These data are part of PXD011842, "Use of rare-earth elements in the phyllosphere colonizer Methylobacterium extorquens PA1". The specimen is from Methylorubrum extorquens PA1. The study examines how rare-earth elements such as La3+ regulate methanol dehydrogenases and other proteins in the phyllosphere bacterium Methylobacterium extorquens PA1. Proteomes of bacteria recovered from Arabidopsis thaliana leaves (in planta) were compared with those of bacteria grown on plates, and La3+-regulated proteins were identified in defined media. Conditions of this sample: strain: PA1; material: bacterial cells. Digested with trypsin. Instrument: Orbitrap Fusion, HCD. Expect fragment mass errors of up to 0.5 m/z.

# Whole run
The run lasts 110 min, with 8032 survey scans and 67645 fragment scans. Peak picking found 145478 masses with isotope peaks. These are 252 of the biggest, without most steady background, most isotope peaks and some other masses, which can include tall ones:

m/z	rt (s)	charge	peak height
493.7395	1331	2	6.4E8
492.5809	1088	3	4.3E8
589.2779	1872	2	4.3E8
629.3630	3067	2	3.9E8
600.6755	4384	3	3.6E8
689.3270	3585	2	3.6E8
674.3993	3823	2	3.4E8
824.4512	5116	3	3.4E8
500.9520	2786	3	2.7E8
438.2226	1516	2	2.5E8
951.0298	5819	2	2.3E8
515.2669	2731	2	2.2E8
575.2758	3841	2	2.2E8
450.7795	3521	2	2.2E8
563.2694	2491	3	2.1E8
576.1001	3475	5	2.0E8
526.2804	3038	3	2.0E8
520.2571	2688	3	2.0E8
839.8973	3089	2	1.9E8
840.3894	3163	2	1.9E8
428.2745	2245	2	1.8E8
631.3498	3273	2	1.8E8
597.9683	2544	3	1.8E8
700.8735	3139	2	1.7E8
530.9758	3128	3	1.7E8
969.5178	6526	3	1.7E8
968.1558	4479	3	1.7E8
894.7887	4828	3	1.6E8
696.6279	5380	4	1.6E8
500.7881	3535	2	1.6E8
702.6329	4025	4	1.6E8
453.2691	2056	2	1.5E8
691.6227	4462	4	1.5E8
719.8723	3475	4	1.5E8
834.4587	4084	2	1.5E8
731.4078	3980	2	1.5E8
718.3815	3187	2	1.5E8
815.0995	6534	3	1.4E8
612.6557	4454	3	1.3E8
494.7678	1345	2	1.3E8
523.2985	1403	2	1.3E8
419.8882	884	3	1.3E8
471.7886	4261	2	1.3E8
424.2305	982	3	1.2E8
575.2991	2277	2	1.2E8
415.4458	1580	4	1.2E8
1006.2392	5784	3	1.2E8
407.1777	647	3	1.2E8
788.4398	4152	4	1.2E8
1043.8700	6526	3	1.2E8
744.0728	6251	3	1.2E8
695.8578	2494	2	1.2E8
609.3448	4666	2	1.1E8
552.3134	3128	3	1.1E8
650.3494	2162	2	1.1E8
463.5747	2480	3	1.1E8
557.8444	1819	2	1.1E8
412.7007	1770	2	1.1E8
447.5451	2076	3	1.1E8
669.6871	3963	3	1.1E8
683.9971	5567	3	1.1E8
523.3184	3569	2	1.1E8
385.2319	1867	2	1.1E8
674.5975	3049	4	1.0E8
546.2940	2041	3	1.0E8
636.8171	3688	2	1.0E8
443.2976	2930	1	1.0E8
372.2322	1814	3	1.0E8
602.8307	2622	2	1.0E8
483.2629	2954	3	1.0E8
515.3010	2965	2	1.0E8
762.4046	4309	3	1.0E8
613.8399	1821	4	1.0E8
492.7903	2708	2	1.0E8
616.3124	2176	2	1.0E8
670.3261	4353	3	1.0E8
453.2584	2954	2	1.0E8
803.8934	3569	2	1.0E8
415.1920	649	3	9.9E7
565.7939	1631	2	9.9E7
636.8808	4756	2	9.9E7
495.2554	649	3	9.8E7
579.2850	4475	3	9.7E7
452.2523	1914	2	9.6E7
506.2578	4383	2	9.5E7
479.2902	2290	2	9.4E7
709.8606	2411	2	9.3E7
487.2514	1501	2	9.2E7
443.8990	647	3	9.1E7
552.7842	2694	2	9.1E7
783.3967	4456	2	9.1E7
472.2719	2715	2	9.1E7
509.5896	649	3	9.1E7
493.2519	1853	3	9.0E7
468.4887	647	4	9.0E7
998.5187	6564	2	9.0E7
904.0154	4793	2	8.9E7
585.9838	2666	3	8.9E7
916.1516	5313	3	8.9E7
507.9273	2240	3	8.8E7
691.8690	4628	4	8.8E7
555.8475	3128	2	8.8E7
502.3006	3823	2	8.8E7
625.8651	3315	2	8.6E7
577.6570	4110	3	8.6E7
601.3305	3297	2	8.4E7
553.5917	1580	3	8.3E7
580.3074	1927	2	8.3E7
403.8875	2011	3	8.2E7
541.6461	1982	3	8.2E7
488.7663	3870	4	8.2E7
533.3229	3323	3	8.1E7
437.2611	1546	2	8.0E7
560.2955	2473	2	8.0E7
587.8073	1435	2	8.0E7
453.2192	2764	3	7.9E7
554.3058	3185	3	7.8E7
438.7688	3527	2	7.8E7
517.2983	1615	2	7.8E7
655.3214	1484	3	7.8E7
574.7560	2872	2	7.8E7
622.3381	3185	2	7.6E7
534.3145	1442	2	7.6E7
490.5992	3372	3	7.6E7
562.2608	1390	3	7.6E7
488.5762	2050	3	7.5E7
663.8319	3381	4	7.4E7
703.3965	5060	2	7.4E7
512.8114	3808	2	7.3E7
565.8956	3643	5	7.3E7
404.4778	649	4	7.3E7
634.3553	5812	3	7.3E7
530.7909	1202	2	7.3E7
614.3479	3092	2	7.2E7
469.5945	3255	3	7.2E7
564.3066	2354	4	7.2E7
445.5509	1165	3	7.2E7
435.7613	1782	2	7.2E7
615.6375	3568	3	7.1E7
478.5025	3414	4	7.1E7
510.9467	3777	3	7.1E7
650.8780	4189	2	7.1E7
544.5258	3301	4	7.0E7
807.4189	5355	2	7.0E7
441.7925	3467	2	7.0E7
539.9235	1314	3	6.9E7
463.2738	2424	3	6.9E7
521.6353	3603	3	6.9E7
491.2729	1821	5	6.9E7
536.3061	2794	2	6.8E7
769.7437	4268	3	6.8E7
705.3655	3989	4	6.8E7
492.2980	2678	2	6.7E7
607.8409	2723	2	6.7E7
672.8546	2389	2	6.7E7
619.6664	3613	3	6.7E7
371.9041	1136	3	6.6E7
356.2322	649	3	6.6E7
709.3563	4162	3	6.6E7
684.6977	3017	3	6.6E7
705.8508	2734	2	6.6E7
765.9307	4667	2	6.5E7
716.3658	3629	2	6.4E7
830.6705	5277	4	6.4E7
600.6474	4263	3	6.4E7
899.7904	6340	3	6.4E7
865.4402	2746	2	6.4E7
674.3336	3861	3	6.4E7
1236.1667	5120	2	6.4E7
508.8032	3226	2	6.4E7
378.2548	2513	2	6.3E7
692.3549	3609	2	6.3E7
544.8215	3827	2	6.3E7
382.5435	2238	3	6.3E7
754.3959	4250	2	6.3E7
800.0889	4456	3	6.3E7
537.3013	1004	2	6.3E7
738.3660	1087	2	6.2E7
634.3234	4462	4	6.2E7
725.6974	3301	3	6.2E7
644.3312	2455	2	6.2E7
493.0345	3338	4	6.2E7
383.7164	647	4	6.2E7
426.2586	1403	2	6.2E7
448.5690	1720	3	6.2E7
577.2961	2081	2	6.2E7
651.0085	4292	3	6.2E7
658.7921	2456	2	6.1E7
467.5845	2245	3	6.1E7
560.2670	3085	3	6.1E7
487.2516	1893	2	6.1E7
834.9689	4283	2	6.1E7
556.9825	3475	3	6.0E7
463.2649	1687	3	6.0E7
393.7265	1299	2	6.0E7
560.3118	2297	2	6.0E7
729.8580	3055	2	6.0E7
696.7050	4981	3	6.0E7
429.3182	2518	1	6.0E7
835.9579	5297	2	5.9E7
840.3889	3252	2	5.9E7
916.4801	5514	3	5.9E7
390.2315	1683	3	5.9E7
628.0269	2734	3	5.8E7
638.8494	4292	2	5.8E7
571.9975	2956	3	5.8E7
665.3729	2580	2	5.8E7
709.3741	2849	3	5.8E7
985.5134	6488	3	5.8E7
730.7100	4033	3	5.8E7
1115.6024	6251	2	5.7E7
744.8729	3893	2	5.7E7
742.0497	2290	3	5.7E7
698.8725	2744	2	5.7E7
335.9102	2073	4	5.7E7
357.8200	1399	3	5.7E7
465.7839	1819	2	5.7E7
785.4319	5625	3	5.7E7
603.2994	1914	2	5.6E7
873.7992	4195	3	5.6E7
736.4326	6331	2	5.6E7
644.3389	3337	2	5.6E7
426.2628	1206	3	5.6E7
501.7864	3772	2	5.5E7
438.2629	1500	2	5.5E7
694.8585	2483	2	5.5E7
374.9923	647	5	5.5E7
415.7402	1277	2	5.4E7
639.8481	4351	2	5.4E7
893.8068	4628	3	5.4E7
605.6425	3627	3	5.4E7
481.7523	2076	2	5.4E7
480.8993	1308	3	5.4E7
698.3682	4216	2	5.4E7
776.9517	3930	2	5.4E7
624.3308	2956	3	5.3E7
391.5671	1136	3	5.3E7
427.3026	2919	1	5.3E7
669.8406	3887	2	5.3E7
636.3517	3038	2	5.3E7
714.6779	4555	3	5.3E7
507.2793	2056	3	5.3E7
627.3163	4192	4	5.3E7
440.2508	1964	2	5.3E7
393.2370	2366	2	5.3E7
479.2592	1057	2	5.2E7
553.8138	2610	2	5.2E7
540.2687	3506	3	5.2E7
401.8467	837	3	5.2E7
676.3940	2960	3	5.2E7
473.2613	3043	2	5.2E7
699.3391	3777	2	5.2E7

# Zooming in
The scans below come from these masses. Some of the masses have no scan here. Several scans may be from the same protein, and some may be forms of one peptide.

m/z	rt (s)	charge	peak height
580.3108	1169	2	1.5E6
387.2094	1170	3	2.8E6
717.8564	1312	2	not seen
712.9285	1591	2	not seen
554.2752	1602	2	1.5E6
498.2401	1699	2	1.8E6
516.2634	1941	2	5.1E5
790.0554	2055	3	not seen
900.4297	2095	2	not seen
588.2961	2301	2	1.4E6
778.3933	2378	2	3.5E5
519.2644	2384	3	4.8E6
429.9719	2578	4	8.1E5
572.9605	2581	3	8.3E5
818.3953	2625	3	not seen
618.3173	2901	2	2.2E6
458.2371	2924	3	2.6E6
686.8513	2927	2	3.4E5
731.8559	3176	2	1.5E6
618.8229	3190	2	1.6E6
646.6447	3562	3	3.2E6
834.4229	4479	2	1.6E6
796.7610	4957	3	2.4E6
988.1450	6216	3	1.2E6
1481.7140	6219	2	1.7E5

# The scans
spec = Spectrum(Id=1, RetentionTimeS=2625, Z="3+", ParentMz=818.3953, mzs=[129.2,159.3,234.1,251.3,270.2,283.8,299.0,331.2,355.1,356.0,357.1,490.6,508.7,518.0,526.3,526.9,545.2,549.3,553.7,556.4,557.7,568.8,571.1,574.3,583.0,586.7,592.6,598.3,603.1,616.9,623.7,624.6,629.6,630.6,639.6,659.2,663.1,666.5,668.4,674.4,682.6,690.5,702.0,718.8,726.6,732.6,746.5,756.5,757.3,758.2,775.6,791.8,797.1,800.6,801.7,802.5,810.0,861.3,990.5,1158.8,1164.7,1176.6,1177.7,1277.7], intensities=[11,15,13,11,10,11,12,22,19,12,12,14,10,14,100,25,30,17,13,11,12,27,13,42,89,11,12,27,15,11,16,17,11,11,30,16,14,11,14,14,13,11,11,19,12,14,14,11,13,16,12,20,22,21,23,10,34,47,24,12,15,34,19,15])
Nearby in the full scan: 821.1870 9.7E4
Fragment matches:
y2 +SK	234.1
y5 +PNE	574.3
y8 +GDD	861.3
y9 +E	990.5
y10 +W	1176.6
y12^2+ +II	702.0
y21^2+	1158.8
b2 +HL	251.3
b10^2+	526.3
b11 +I	1164.7
b11^2+	583.0
b12 +I	1277.7
b12^2+	639.6
b13^2+ +W	732.6
b14^2+ +E	797.1
y1-H2O	129.2
imm(W)	159.3
y10 iso1	1177.7
Leading candidate: HLATRGDQTAIIWEGDDPNESK
Assignment confidence: 90%
Also possible: none close
From: Acetyl-coenzyme A synthetase (acsA, A9W5V0, Methylorubrum extorquens)

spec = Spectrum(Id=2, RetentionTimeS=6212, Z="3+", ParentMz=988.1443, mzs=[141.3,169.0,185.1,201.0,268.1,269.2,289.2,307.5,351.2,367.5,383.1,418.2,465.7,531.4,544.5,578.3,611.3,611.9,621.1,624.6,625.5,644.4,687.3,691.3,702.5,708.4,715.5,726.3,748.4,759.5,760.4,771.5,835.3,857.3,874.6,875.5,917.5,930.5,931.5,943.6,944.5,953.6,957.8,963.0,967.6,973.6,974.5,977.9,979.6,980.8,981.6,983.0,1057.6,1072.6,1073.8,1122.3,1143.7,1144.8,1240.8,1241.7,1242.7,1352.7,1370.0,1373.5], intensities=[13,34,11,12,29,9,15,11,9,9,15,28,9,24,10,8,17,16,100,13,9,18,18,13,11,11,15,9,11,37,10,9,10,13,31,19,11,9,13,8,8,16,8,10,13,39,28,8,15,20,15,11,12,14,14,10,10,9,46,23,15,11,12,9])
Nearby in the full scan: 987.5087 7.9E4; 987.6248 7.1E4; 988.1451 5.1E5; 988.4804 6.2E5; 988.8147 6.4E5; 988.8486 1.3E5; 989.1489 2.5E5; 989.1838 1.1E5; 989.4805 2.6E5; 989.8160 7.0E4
Fragment matches:
y2 +NR	289.2
y4 +IE	531.4
y5 +L	644.4
y6 +D	759.5
y7 +D	874.6
y8 +V	973.6
y9 +V	1072.6
y10 +A	1143.7
y11 +P	1240.8
y11^2+	621.1
y18^2+	979.6
b2 +IA	185.1
b6	691.3
b7 +G	748.4
b8 +S	835.3
b9-H2O	930.5
y3 or b8^2+	418.2
y6 iso1	760.4
y7 iso1	875.5
y8 iso1	974.5
y10 iso1	1144.8
y11 iso1	1241.7
Leading candidate: IAEDDFGSLGDTSTLAEPAVVDDLIENR
Assignment confidence: 99%
Also possible: none close
From: Acetyl-coenzyme A synthetase (acsA, A9W5V0, Methylorubrum extorquens)

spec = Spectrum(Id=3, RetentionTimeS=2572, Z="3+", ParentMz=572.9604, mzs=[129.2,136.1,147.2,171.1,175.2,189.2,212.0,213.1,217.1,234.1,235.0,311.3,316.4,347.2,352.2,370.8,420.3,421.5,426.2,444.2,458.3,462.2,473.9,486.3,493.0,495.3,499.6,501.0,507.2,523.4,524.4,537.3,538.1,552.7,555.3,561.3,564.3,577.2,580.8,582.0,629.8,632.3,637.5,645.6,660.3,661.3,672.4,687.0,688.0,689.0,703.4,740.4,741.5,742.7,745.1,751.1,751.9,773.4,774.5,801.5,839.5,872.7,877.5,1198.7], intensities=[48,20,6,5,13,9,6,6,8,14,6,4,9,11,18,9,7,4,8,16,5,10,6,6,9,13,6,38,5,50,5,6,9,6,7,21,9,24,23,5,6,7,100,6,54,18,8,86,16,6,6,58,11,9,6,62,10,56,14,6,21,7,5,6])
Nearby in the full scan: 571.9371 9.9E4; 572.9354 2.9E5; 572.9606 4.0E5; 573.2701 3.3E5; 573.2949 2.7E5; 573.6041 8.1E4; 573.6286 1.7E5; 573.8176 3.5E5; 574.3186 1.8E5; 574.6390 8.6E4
Fragment matches:
y1 +R	175.2
y4 +WRD	632.3
y5 +A	703.4
y5^2+	352.2
y7^2+ +QD	473.9
y7^3+	316.4
y8^2+ +V	523.4
y9^2+ +D	580.8
y10^2+ +I	637.5
y11^2+ +V	687.0
y12^2+ +K	751.1
y12^3+	501.0
b2 +SE	217.1
b4 +KV	444.2
b6 +ID	672.4
b4-H2O	426.2
a2	189.2
Leading candidate: SEKVIDVQDAWRDR
Assignment confidence: 99%
Also possible: none close
From: Acetyl-coenzyme A synthetase (acsA, A9W5V0, Methylorubrum extorquens)

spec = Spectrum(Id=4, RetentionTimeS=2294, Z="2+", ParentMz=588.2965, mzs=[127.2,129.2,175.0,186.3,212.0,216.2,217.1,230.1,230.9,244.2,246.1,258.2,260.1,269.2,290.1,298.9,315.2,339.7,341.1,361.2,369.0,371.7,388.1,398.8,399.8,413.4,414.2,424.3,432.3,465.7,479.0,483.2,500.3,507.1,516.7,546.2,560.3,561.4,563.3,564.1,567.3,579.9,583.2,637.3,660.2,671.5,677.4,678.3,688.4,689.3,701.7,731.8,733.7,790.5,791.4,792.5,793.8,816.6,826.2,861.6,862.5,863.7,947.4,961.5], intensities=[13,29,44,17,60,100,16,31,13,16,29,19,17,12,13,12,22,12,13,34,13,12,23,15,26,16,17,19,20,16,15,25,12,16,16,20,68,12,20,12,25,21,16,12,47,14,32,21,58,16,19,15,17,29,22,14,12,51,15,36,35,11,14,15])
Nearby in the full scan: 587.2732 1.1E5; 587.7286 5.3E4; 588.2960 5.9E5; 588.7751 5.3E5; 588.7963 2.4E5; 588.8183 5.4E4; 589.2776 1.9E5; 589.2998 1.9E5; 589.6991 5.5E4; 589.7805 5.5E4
Fragment matches:
y1 +R	175.0
y2 +D	290.1
y4 +C(cam)I	563.3
y5 +N	677.4
y6 +L	790.5
y7 +A	861.6
b2 +TN	216.2
b3 +V	315.2
Leading candidate: TNVALNC(cam)IDR
Assignment confidence: 99%
Also possible: none close
From: Acetyl-coenzyme A synthetase (acsA, A9W5V0, Methylorubrum extorquens)

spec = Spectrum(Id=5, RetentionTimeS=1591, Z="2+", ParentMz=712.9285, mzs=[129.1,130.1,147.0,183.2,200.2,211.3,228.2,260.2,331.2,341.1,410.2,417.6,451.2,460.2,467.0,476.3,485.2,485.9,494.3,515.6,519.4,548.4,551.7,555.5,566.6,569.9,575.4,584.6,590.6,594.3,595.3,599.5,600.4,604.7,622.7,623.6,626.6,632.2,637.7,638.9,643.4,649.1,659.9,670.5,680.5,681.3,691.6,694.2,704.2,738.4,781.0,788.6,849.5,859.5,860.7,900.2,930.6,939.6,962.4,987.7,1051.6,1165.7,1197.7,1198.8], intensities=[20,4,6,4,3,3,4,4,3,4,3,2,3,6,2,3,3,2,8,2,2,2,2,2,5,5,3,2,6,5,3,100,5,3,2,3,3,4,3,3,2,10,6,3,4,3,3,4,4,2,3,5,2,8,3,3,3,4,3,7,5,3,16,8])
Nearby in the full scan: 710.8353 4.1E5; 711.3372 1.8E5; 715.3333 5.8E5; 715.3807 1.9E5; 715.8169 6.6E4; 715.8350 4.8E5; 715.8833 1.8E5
Fragment matches:
y1 +K	147.0
y2 +I	260.2
y3 +A	331.2
y5 +DE	575.4
y7 +NV	788.6
y8 +A	859.5
y9 +K	987.7
y9^2+	494.3
y11 +PL	1197.7
y11^2+	599.5
y12^2+ +V	649.1
b2 +KV	228.2
b5 +PLK	566.6
b11	1165.7
y1-H2O	129.1
b2-NH3	211.3
b5-H2O	548.4
a2	200.2
y8 iso1	860.7
y11 iso1	1198.8
Leading candidate: KVPLKANVDEAIK
Assignment confidence: 99%
Also possible: none close
From: Acetyl-coenzyme A synthetase (acsA, A9W5V0, Methylorubrum extorquens)

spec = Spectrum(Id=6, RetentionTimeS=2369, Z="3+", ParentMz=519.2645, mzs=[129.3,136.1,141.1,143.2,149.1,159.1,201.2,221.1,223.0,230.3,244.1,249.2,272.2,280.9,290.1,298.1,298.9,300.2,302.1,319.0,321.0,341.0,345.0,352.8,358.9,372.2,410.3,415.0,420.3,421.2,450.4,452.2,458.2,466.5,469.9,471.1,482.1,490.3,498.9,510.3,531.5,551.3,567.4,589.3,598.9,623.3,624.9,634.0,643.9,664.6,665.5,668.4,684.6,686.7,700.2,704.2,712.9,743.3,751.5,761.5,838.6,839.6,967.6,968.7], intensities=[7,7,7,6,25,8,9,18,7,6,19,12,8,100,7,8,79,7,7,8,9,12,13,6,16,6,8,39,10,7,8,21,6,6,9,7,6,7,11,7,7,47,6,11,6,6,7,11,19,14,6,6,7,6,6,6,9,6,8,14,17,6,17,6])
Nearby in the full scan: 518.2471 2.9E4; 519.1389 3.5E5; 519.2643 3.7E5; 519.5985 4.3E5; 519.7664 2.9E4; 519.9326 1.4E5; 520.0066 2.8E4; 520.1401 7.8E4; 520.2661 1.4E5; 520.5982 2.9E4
Fragment matches:
y2 +PK	244.1
y4 +AH	452.2
y5 +V	551.3
y6 +L	664.6
y7 +S	751.5
y8 +S	838.6
y9 +E	967.6
y12^2+ +AEV	634.0
y13^2+ +T	684.6
y14^2+ +G	712.9
b3 +MGT	290.1
b5 +AE	490.3
b6 +V	589.3
b3-H2O	272.2
y6 iso1	665.5
y8 iso1	839.6
y9 iso1	968.7
Leading candidate: MGTAEVESSLVAHPK
Assignment confidence: 99%
Also possible: none close
From: Acetyl-coenzyme A synthetase (acsA, A9W5V0, Methylorubrum extorquens)

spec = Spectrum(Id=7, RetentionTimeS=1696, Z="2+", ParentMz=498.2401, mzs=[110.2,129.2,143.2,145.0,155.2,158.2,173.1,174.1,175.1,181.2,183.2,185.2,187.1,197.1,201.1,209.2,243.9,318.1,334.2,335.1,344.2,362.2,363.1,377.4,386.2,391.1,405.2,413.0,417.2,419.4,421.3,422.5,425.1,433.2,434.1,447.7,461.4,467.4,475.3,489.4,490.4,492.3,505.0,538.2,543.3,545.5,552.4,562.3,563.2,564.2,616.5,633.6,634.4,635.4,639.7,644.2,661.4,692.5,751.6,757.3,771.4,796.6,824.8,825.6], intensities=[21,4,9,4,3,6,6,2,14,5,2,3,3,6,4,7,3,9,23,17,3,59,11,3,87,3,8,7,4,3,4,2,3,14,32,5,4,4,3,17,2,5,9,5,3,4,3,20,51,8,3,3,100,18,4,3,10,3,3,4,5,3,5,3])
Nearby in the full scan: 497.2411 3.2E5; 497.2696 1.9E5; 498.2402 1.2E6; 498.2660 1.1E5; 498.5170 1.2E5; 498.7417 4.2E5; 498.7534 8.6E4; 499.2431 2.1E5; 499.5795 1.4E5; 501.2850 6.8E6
Fragment matches:
y1 +R	175.1
y2 +C(cam)	335.1
y3 +V	434.1
y4 +E	563.2
y5 +A	634.4
y6^2+ +H	386.2
b3 +(pyro)-QLH	362.2
b4 +A	433.2
b5 +E	562.3
b6 +V	661.4
y3-NH3	417.2
b3-H2O	344.2
b6-NH3	644.2
a2	197.1
a3	334.2
a4	405.2
y2-NH3 or y5^2+	318.1
parent-H2O^2+	489.4
imm(H)	110.2
b3 iso1	363.1
y4 iso1	564.2
y5 iso1	635.4
Leading candidate: (pyro)-QLHAEVC(cam)R
Assignment confidence: 99%
Also possible: none close
From: Acetyl-coenzyme A synthetase (acsA, A9W5V0, Methylorubrum extorquens)

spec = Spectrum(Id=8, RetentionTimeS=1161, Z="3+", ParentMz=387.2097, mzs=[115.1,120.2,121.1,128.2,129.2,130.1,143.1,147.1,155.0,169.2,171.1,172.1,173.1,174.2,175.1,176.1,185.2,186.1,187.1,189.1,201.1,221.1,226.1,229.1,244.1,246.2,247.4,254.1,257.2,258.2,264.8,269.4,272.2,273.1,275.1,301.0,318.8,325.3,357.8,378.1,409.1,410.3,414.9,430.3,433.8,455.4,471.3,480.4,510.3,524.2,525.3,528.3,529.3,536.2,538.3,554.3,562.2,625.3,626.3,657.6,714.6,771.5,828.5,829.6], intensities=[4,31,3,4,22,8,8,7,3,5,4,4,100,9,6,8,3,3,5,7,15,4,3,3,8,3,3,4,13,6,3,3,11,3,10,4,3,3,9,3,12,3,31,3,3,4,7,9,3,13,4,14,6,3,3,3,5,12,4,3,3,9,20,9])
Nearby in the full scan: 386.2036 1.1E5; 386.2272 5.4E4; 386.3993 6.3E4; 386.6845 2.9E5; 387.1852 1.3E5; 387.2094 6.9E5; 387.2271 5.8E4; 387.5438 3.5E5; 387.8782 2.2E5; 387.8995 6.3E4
Fragment matches:
y1 +K	147.1
y2 +K	275.1
y4 +PV	471.3
y5 +G	528.3
y7 +GE	714.6
y7^2+	357.8
y8 +G	771.5
y9 +G	828.5
y9^2+	414.9
y10^2+ +M	480.4
b2 +SL	201.1
y1-H2O	129.2
y2-H2O	257.2
a2	173.1
y5 iso1	529.3
y9 iso1	829.6
Leading candidate: SLMGGGEGPVKK
Assignment confidence: 99%
Also possible: none close
From: Acetyl-coenzyme A synthetase (acsA, A9W5V0, Methylorubrum extorquens)

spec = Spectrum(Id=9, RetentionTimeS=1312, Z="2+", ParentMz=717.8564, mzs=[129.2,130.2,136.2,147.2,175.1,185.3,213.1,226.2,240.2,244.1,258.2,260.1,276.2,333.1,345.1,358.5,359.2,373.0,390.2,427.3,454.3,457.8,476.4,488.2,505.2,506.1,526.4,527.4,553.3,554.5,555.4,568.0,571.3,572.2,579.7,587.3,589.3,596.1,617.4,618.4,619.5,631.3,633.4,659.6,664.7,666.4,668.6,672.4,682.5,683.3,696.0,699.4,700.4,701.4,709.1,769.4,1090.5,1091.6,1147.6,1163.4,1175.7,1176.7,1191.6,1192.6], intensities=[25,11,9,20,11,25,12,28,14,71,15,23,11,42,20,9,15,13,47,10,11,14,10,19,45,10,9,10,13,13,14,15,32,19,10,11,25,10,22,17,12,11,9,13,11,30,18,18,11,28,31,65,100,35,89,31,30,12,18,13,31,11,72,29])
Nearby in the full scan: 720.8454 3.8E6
Fragment matches:
y1 +K	147.2
y2 +P	244.1
y3 +T	345.1
y6 +PTE	672.4
y7 +P	769.4
y10 +YSR	1175.7
y11^2+ +C(cam)	668.6
b2 +VC(cam)	260.1
b5 +YSR	666.4
b9	1090.5
b10 +T	1191.6
y1-H2O	129.2
y2-H2O	226.2
parent-H2O^2+	709.1
imm(Y)	136.2
b9 iso1	1091.6
y10 iso1	1176.7
b10 iso1	1192.6
Leading candidate: VC(cam)YSRPPTETPK
Assignment confidence: 99%
Also possible: none close
From: DUF2155 domain-containing protein (BK022_17145, A0A1S1P394, Methylorubrum extorquens)

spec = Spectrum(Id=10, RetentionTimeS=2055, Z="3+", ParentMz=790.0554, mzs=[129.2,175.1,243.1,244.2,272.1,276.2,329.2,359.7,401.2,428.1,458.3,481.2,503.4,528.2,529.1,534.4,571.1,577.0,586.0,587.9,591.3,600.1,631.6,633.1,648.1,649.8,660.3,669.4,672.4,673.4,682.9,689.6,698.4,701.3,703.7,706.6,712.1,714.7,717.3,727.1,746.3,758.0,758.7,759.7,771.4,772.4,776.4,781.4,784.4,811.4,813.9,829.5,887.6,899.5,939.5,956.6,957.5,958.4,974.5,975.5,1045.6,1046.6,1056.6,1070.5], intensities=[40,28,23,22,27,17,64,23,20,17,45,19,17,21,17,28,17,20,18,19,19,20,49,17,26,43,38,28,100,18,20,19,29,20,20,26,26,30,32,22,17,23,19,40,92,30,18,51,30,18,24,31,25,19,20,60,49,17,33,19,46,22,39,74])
Fragment matches:
y1 +R	175.1
y2 +P	272.1
y3 +G	329.2
y4 +E	458.3
y6 +DV	672.4
y7 +V	771.4
y8 +Q	899.5
y9 +G	956.6
y10 +N	1070.5
y11^2+ +Q	600.1
b2 +GA	129.2
b9	829.5
b11 +QV	1056.6
b12^2+ +N	586.0
b13^2+ +Q	649.8
b9-H2O	811.4
b12-H2O^2+	577.0
y13^2+ or b14^2+	706.6
b10-H2O or y9-NH3	939.5
parent-H2O^3+	784.4
y6 iso1	673.4
y7 iso1	772.4
Leading candidate: GADPTKTSAQVNQNGQVDVEGPR
Assignment confidence: 99%
Also possible: none close
From: DUF2155 domain-containing protein (BK022_17145, A0A1S1P394, Methylorubrum extorquens)

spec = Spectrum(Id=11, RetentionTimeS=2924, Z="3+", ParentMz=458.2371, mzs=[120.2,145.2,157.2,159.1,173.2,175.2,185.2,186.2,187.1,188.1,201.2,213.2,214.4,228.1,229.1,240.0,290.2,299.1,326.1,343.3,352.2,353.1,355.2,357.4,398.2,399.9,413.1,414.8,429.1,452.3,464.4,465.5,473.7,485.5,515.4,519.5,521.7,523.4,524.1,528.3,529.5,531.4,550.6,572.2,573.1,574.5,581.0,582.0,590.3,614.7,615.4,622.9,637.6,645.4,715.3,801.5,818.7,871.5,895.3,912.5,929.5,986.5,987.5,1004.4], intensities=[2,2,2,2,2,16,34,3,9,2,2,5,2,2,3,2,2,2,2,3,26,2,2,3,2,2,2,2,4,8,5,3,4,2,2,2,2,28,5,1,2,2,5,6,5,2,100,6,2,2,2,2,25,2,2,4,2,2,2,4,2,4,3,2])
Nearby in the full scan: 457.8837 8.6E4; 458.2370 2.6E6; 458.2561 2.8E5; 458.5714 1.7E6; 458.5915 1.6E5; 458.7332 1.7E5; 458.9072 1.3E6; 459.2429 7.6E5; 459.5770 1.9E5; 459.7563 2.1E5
Compared with scan 3, this peptide measures about 344.17 Da lighter. Shared peaks include that scan's y1, y5^2+, y7^2+, y8^2+, y9^2+ and y10^2+.
Fragment matches:
y1 +R	175.2
y5^2+	352.2
y7^2+ +QD	473.7
y8^2+ +V	523.4
y9^2+ +D	581.0
y10^2+ +I	637.6
b2 +VI	213.2
b8^2+	464.4
y1-H2O	157.2
a2	185.2
parent-H2O^3+	452.3
imm(W)	159.1
Leading candidate: VIDVQDAWRDR
Assignment confidence: 99%
Also possible: none close
From: Acetyl-coenzyme A synthetase (acsA, A9W5V0, Methylorubrum extorquens)

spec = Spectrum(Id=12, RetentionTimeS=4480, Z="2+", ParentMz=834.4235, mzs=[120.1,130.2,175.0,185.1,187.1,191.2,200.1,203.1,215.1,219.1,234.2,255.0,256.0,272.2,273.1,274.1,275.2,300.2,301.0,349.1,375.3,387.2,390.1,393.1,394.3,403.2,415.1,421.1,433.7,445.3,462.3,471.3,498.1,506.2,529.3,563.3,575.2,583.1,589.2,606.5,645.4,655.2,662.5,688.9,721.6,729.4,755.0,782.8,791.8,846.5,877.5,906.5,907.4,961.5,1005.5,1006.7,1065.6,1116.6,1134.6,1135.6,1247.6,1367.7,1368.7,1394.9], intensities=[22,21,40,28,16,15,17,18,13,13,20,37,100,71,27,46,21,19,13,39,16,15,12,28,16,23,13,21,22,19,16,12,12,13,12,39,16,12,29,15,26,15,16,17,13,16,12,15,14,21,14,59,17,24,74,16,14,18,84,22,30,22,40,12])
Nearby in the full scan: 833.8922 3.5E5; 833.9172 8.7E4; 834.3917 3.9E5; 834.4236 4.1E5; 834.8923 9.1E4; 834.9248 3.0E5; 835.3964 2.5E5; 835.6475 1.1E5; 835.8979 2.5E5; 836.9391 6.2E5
Fragment matches:
y2 +SK	234.2
y3 +D	349.1
y4 +L	462.3
y5 +T	563.3
y8 +DEV	906.5
y9 +V	1005.5
y10 +E	1134.6
y11 +L	1247.6
b2 +TT	203.1
b3 +A	274.1
b4 +F	421.1
b8	877.5
b2-H2O	185.1
b4-H2O	403.2
a2	175.0
a4	393.1
a5	506.2
y6-NH3 or b6-H2O	645.4
imm(F)	120.1
y8 iso1	907.4
y9 iso1	1006.7
y10 iso1	1135.6
Leading candidate: TTAFLEVDEVTLDSK
Assignment confidence: 99%
Also possible: none close
From: DUF2155 domain-containing protein (BK022_17145, A0A1S1P394, Methylorubrum extorquens)

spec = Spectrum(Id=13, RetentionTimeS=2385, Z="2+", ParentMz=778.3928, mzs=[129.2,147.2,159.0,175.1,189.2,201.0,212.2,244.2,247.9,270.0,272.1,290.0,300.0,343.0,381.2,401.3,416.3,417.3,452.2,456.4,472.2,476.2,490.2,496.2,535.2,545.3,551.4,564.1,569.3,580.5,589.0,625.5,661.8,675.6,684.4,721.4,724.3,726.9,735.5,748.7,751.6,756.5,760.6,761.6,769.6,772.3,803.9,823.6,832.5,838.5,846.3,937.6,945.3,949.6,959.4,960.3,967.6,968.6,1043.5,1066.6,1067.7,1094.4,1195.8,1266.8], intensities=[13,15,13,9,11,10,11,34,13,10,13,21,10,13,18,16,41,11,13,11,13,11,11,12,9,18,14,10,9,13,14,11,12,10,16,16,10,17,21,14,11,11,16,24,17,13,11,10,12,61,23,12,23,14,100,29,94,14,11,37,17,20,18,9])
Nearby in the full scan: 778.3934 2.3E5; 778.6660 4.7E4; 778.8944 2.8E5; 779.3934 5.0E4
The same neutral mass as scan 6, at another charge and at about the same time. The peaks in common include that scan's b5, y2, y4, y5, y7, y8, y9 and y13^2+.
Fragment matches:
y1 +K	147.2
y2 +P	244.2
y3 +H	381.2
y4 +A	452.2
y5 +V	551.4
y7 +SL	751.6
y8 +S	838.5
y9 +E	967.6
y10 +V	1066.6
y11 +E	1195.8
y12 +A	1266.8
y13^2+ +T	684.4
b2 +MG	189.2
b3 +T	290.0
b5 +AE	490.2
y1-H2O	129.2
b3-H2O	272.1
b4-H2O	343.0
b5-H2O	472.2
parent-H2O^2+	769.6
y9 iso1	968.6
y10 iso1	1067.7
Leading candidate: MGTAEVESSLVAHPK
Assignment confidence: 99%
Also possible: none close
From: Acetyl-coenzyme A synthetase (acsA, A9W5V0, Methylorubrum extorquens)

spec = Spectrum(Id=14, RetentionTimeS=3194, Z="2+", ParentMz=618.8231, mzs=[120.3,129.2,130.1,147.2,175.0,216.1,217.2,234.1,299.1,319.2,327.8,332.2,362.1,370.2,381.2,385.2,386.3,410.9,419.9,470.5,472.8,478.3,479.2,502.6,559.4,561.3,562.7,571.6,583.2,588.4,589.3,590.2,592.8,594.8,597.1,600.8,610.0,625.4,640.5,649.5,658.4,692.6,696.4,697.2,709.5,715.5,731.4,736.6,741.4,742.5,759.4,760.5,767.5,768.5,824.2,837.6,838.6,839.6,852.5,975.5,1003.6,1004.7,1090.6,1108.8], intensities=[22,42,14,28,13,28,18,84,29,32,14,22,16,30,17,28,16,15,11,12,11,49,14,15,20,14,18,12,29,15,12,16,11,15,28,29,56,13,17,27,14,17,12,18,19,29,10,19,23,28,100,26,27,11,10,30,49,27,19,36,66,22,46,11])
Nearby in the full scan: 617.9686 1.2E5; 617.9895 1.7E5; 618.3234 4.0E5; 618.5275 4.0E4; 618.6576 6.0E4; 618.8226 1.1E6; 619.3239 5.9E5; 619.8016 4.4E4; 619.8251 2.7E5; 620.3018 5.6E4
Fragment matches:
y1 +K	147.2
y2 +S	234.1
y3 +F	381.2
y4 +P	478.3
y7 +WST	852.5
b3 +RID	385.2
b5 +WS	658.4
b6 +T	759.4
b8 +PF	1003.6
b9 +S	1090.6
y2-H2O	216.1
b6-H2O	741.4
a1	129.2
a6	731.4
parent-H2O^2+	610.0
imm(F)	120.3
y4 iso1	479.2
b6 iso1	760.5
b8 iso1	1004.7
Leading candidate: RIDWSTPFSK
Assignment confidence: 99%
Also possible: none close
From: Acetyl-coenzyme A synthetase (acsA, A9W5V0, Methylorubrum extorquens)

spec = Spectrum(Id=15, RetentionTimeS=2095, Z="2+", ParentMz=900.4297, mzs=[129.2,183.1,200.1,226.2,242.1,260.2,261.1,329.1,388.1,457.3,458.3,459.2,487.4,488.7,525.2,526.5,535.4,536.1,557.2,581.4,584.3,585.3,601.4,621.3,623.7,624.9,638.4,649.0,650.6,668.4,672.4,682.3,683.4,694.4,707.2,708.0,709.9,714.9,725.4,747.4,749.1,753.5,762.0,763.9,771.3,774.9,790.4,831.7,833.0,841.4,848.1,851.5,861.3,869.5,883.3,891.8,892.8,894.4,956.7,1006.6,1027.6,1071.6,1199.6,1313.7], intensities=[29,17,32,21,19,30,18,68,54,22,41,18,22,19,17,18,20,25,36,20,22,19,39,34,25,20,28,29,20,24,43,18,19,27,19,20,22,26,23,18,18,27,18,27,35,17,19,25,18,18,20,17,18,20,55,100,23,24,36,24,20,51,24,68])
Compared with scan 10, this peptide measures about 568.30 Da lighter. Shared peaks include that scan's y3, y4, y6, y7 and y9.
Fragment matches:
y3 +GPR	329.1
y4 +E	458.3
y5 +V	557.2
y6 +D	672.4
y7 +V	771.3
y9 +GQ	956.7
y10 +N(deam)	1071.6
y11 +Q	1199.6
y12 +N	1313.7
y13^2+ +V	707.2
b3 +TSA	260.2
b4 +Q	388.1
b5 +V	487.4
b6 +N	601.4
y7-H2O	753.5
b3-H2O	242.1
b6-NH3	584.3
parent-H2O^2+	891.8
Leading candidate: TSAQVNQN(deam)GQVDVEGPR
Assignment confidence: 98%
Also possible: none close
From: DUF2155 domain-containing protein (BK022_17145, A0A1S1P394, Methylorubrum extorquens)

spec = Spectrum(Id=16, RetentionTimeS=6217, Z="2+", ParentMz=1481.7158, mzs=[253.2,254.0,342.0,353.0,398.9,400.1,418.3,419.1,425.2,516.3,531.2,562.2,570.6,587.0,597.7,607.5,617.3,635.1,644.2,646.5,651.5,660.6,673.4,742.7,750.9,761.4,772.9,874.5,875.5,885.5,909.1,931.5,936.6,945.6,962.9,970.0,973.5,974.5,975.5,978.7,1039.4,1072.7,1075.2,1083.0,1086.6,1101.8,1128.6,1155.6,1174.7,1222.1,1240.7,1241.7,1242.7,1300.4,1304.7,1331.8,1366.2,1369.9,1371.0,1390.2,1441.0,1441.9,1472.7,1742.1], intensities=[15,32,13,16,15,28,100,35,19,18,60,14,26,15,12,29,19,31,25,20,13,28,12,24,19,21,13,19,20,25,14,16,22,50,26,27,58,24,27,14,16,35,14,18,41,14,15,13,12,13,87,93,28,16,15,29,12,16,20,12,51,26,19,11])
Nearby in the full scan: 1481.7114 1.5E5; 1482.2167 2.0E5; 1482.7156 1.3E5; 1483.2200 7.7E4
The same neutral mass as scan 2, in a different charge state and at about the same time. Recurring here: that scan's y4, y7, y8, y9 and y11.
Fragment matches:
y3 +ENR	418.3
y4 +I	531.2
y7 +DDL	874.5
y8 +V	973.5
y9 +V	1072.7
y11 +PA	1240.7
y12 +E	1369.9
y16	1742.1
b6-H2O	673.4
b9-NH3	931.5
a5	516.3
parent-H2O^2+	1472.7
y3 iso1	419.1
y8 iso1	974.5
Leading candidate: IAEDDFGSLGDTSTLAEPAVVDDLIENR
Assignment confidence: 90%
Also possible: none close
From: Acetyl-coenzyme A synthetase (acsA, A9W5V0, Methylorubrum extorquens)

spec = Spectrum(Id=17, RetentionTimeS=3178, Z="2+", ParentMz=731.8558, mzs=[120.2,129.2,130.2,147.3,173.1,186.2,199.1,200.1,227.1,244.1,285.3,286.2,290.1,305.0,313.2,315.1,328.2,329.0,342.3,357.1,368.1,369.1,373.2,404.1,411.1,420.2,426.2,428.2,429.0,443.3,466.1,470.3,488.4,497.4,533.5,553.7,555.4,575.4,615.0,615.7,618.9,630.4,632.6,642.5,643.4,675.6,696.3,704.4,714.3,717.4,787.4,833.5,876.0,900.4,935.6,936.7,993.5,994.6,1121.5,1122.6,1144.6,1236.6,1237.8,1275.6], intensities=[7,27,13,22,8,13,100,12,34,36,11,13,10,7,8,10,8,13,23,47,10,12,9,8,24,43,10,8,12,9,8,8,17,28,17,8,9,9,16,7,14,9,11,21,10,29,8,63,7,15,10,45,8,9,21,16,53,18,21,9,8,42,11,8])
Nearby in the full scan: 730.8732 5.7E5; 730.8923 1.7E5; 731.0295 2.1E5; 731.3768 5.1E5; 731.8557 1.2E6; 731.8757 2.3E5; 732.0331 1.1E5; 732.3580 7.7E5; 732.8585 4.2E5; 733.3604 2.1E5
Fragment matches:
y1 +K	147.3
y3 +C(cam)I	420.2
y4 +L	533.5
y6 +GN	704.4
y7 +E	833.5
y8 +C(cam)	993.5
y8^2+	497.4
y10 +GA	1121.5
y11 +D	1236.6
y11^2+	618.9
y12^2+ +L	675.6
b2 +IL	227.1
b3 +D	342.3
b5 +GA	470.3
y1-H2O	129.2
y8-H2O^2+	488.4
a2	199.1
b6 or y5-NH3	630.4
y8 iso1	994.6
y10 iso1	1122.6
Leading candidate: ILDGAC(cam)EGNLC(cam)IK
Assignment confidence: 99%
Also possible: none close
From: Acetyl-coenzyme A synthetase (acsA, A9W5V0, Methylorubrum extorquens)

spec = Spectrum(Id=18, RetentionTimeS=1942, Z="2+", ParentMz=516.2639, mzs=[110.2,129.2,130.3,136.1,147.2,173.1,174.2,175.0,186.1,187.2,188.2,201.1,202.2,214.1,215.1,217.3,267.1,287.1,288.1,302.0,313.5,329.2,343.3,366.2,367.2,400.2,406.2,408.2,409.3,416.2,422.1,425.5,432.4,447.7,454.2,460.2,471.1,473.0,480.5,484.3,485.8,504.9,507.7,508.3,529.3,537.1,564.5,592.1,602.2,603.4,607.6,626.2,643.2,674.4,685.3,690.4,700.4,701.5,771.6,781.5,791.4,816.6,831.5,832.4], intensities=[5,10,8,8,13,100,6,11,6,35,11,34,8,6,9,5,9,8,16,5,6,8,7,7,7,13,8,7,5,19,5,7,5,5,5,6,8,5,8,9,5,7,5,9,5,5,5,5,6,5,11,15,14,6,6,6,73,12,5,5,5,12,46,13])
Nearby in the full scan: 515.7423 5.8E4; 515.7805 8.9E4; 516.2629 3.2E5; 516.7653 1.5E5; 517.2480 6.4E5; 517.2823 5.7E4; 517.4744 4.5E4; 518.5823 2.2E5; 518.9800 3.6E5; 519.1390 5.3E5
Compared with scan 8, the neutral mass is about 128.09 Da lighter. The peaks in common include that scan's b2 and y1. Moved by the same mass, divided by the ion's charge: that scan's y4 to 343.3 (y3 here), y5 to 400.2 (y4 here), y8 to 643.2 (y7 here), y9 to 700.4 (y8 here), y10^2+ to 416.2 (y9^2+ here).
Fragment matches:
y1 +K	147.2
y3 +PV	343.3
y4 +G	400.2
y5 +E	529.3
y7 +GG	643.2
y8 +G	700.4
y9 +M	831.5
y9^2+	416.2
b2 +SL	201.1
y1-H2O	129.2
y7-NH3	626.2
a2	173.1
y8 iso1	701.5
y9 iso1	832.4
Leading candidate: SLMGGGEGPVK
Assignment confidence: 99%
Also possible: none close
From: Acetyl-coenzyme A synthetase (acsA, A9W5V0, Methylorubrum extorquens)

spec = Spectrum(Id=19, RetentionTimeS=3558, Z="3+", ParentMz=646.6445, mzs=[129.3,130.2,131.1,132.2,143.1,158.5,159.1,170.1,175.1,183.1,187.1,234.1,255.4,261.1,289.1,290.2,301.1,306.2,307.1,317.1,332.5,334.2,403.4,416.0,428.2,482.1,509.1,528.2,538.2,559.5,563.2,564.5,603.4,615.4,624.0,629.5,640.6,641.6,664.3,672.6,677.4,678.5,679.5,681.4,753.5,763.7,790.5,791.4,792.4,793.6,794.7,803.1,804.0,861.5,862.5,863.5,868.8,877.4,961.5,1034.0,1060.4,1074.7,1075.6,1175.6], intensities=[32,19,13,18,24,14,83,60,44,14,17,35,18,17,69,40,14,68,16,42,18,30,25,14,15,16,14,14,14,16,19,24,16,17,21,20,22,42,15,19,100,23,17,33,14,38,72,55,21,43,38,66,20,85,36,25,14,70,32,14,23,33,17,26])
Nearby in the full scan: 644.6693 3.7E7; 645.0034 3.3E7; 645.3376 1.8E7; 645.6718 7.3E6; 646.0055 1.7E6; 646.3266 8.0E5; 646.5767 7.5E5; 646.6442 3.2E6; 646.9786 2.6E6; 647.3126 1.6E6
Relative to scan 4, the neutral mass is about 762.33 Da heavier. The peaks in common include that scan's y1, y4, y5, y6 and y7.
Fragment matches:
y1 +R	175.1
y3 +ID	403.4
y4 +C(cam)	563.2
y5 +N	677.4
y6 +L	790.5
y7 +A	861.5
y9 +NV	1074.7
y9^2+	538.2
y10 +T	1175.6
y14^2+	803.1
b2 +WF	334.2
a2	306.2
imm(W)	159.1
y5 iso1	678.5
y7 iso1	862.5
y9 iso1	1075.6
Leading candidate: WFEDGKTNVALNC(cam)IDR
Assignment confidence: 99%
Also possible: none close
From: Acetyl-coenzyme A synthetase (acsA, A9W5V0, Methylorubrum extorquens)

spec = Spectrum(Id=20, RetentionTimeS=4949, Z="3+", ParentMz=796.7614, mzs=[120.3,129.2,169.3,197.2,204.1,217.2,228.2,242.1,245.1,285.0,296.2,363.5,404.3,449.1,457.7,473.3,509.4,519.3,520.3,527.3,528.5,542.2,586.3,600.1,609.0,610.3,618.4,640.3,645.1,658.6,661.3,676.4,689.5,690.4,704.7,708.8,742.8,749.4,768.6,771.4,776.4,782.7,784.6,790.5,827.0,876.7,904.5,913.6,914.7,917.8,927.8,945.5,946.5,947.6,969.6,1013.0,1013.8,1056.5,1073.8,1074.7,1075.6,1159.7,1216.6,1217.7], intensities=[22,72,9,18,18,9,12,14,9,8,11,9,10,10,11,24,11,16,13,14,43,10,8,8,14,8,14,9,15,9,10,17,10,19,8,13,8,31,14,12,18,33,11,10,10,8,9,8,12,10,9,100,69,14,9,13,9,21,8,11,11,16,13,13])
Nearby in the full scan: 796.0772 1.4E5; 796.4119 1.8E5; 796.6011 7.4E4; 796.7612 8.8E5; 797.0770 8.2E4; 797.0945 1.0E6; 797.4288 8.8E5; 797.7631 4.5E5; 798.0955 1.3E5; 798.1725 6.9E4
Fragment matches:
y2 +GK	204.1
y4 +AE	404.3
y5 +D	519.3
y6 +V	618.4
y7 +M	749.4
y9 +PV	945.5
y9^2+	473.3
y10 +Q	1073.8
b2 +LK	242.1
b8	768.6
b11 +PFF	1159.7
b12 +G	1216.6
b12^2+	609.0
b13^2+ +V	658.6
b15^2+ +QP	771.4
y1-H2O	129.2
y10-NH3	1056.5
imm(F)	120.3
y9 iso1	946.5
Leading candidate: LKPGSATLPFFGVQPVMVDAEGK
Assignment confidence: 99%
Also possible: none close
From: Acetyl-coenzyme A synthetase (acsA, A9W5V0, Methylorubrum extorquens)

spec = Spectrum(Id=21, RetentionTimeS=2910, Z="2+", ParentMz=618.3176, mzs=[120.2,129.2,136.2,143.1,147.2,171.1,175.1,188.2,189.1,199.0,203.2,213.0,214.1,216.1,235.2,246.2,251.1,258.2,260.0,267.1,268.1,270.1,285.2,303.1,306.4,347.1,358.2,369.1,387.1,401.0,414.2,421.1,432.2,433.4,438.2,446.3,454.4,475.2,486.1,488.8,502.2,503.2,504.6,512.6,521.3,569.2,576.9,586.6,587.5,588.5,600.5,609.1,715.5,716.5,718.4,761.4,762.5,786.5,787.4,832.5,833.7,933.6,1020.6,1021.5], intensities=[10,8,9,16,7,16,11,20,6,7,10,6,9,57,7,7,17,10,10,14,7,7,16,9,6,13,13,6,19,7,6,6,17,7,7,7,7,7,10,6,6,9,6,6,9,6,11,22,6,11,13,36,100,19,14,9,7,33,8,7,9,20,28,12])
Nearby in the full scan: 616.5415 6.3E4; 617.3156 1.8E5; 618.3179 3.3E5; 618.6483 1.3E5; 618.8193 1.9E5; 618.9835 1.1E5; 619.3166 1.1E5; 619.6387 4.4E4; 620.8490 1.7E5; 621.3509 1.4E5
Fragment matches:
y1 +K	147.2
y3 +SI	347.1
y4 +V	446.3
y7 +PGD	715.5
y7^2+	358.2
y8 +A	786.5
y9 +F	933.6
y10 +S	1020.6
b2 +NT	216.1
b3 +S	303.1
b5 +FA	521.3
y1-H2O	129.2
b2-NH3	199.0
b3-H2O	285.2
b4-H2O	432.2
b5-H2O	503.2
a2	188.2
parent-H2O^2+	609.1
imm(F)	120.2
y7 iso1	716.5
y8 iso1	787.4
y10 iso1	1021.5
Leading candidate: NTSFAPGDVSIK
Assignment confidence: 99%
Also possible: none close
From: Acetyl-coenzyme A synthetase (acsA, A9W5V0, Methylorubrum extorquens)

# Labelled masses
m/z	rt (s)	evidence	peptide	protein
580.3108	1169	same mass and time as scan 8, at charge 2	SLMGGGEGPVKK	acsA
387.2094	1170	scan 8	SLMGGGEGPVKK	acsA
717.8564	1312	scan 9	VC(cam)YSRPPTETPK	DUF2155 domain-containing protein (A0A1S1P394)
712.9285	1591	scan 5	KVPLKANVDEAIK	acsA
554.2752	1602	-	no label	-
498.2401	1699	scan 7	(pyro)-QLHAEVC(cam)R	acsA
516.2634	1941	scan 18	SLMGGGEGPVK	acsA
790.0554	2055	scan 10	GADPTKTSAQVNQNGQVDVEGPR	DUF2155 domain-containing protein (A0A1S1P394)
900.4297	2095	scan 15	TSAQVNQN(deam)GQVDVEGPR	DUF2155 domain-containing protein (A0A1S1P394)
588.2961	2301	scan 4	TNVALNC(cam)IDR	acsA
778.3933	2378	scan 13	MGTAEVESSLVAHPK	acsA
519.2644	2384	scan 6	MGTAEVESSLVAHPK	acsA
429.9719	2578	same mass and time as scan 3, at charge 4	SEKVIDVQDAWRDR	acsA
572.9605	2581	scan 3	SEKVIDVQDAWRDR	acsA
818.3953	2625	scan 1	HLATRGDQTAIIWEGDDPNESK	acsA
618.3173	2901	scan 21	NTSFAPGDVSIK	acsA
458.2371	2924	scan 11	VIDVQDAWRDR	acsA
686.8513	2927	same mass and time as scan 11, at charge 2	VIDVQDAWRDR	acsA
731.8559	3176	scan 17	ILDGAC(cam)EGNLC(cam)IK	acsA
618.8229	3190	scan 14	RIDWSTPFSK	acsA
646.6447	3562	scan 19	WFEDGKTNVALNC(cam)IDR	acsA
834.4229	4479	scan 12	TTAFLEVDEVTLDSK	DUF2155 domain-containing protein (A0A1S1P394)
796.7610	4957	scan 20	LKPGSATLPFFGVQPVMVDAEGK	acsA
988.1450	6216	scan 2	IAEDDFGSLGDTSTLAEPAVVDDLIENR	acsA
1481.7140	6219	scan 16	IAEDDFGSLGDTSTLAEPAVVDDLIENR	acsA

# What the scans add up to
- Scans 1, 2, 3, 4, 5, 6, 7, 8, 11, 13, 14, 16, 17, 18, 19, 20 and 21: 15 peptides of Acetyl-coenzyme A synthetase (acsA, A9W5V0, Methylorubrum extorquens). These scans cover residues 2-15, 44-53, 56-105, 111-118, 194-206, 362-373, 431-466, 526-540 and 617-644 of its 649 residues.
- Scans 9, 10, 12 and 15: 4 peptides of DUF2155 domain-containing protein (BK022_17145, A0A1S1P394, Methylorubrum extorquens). These scans cover residues 70-96 and 157-179 of its 219 residues.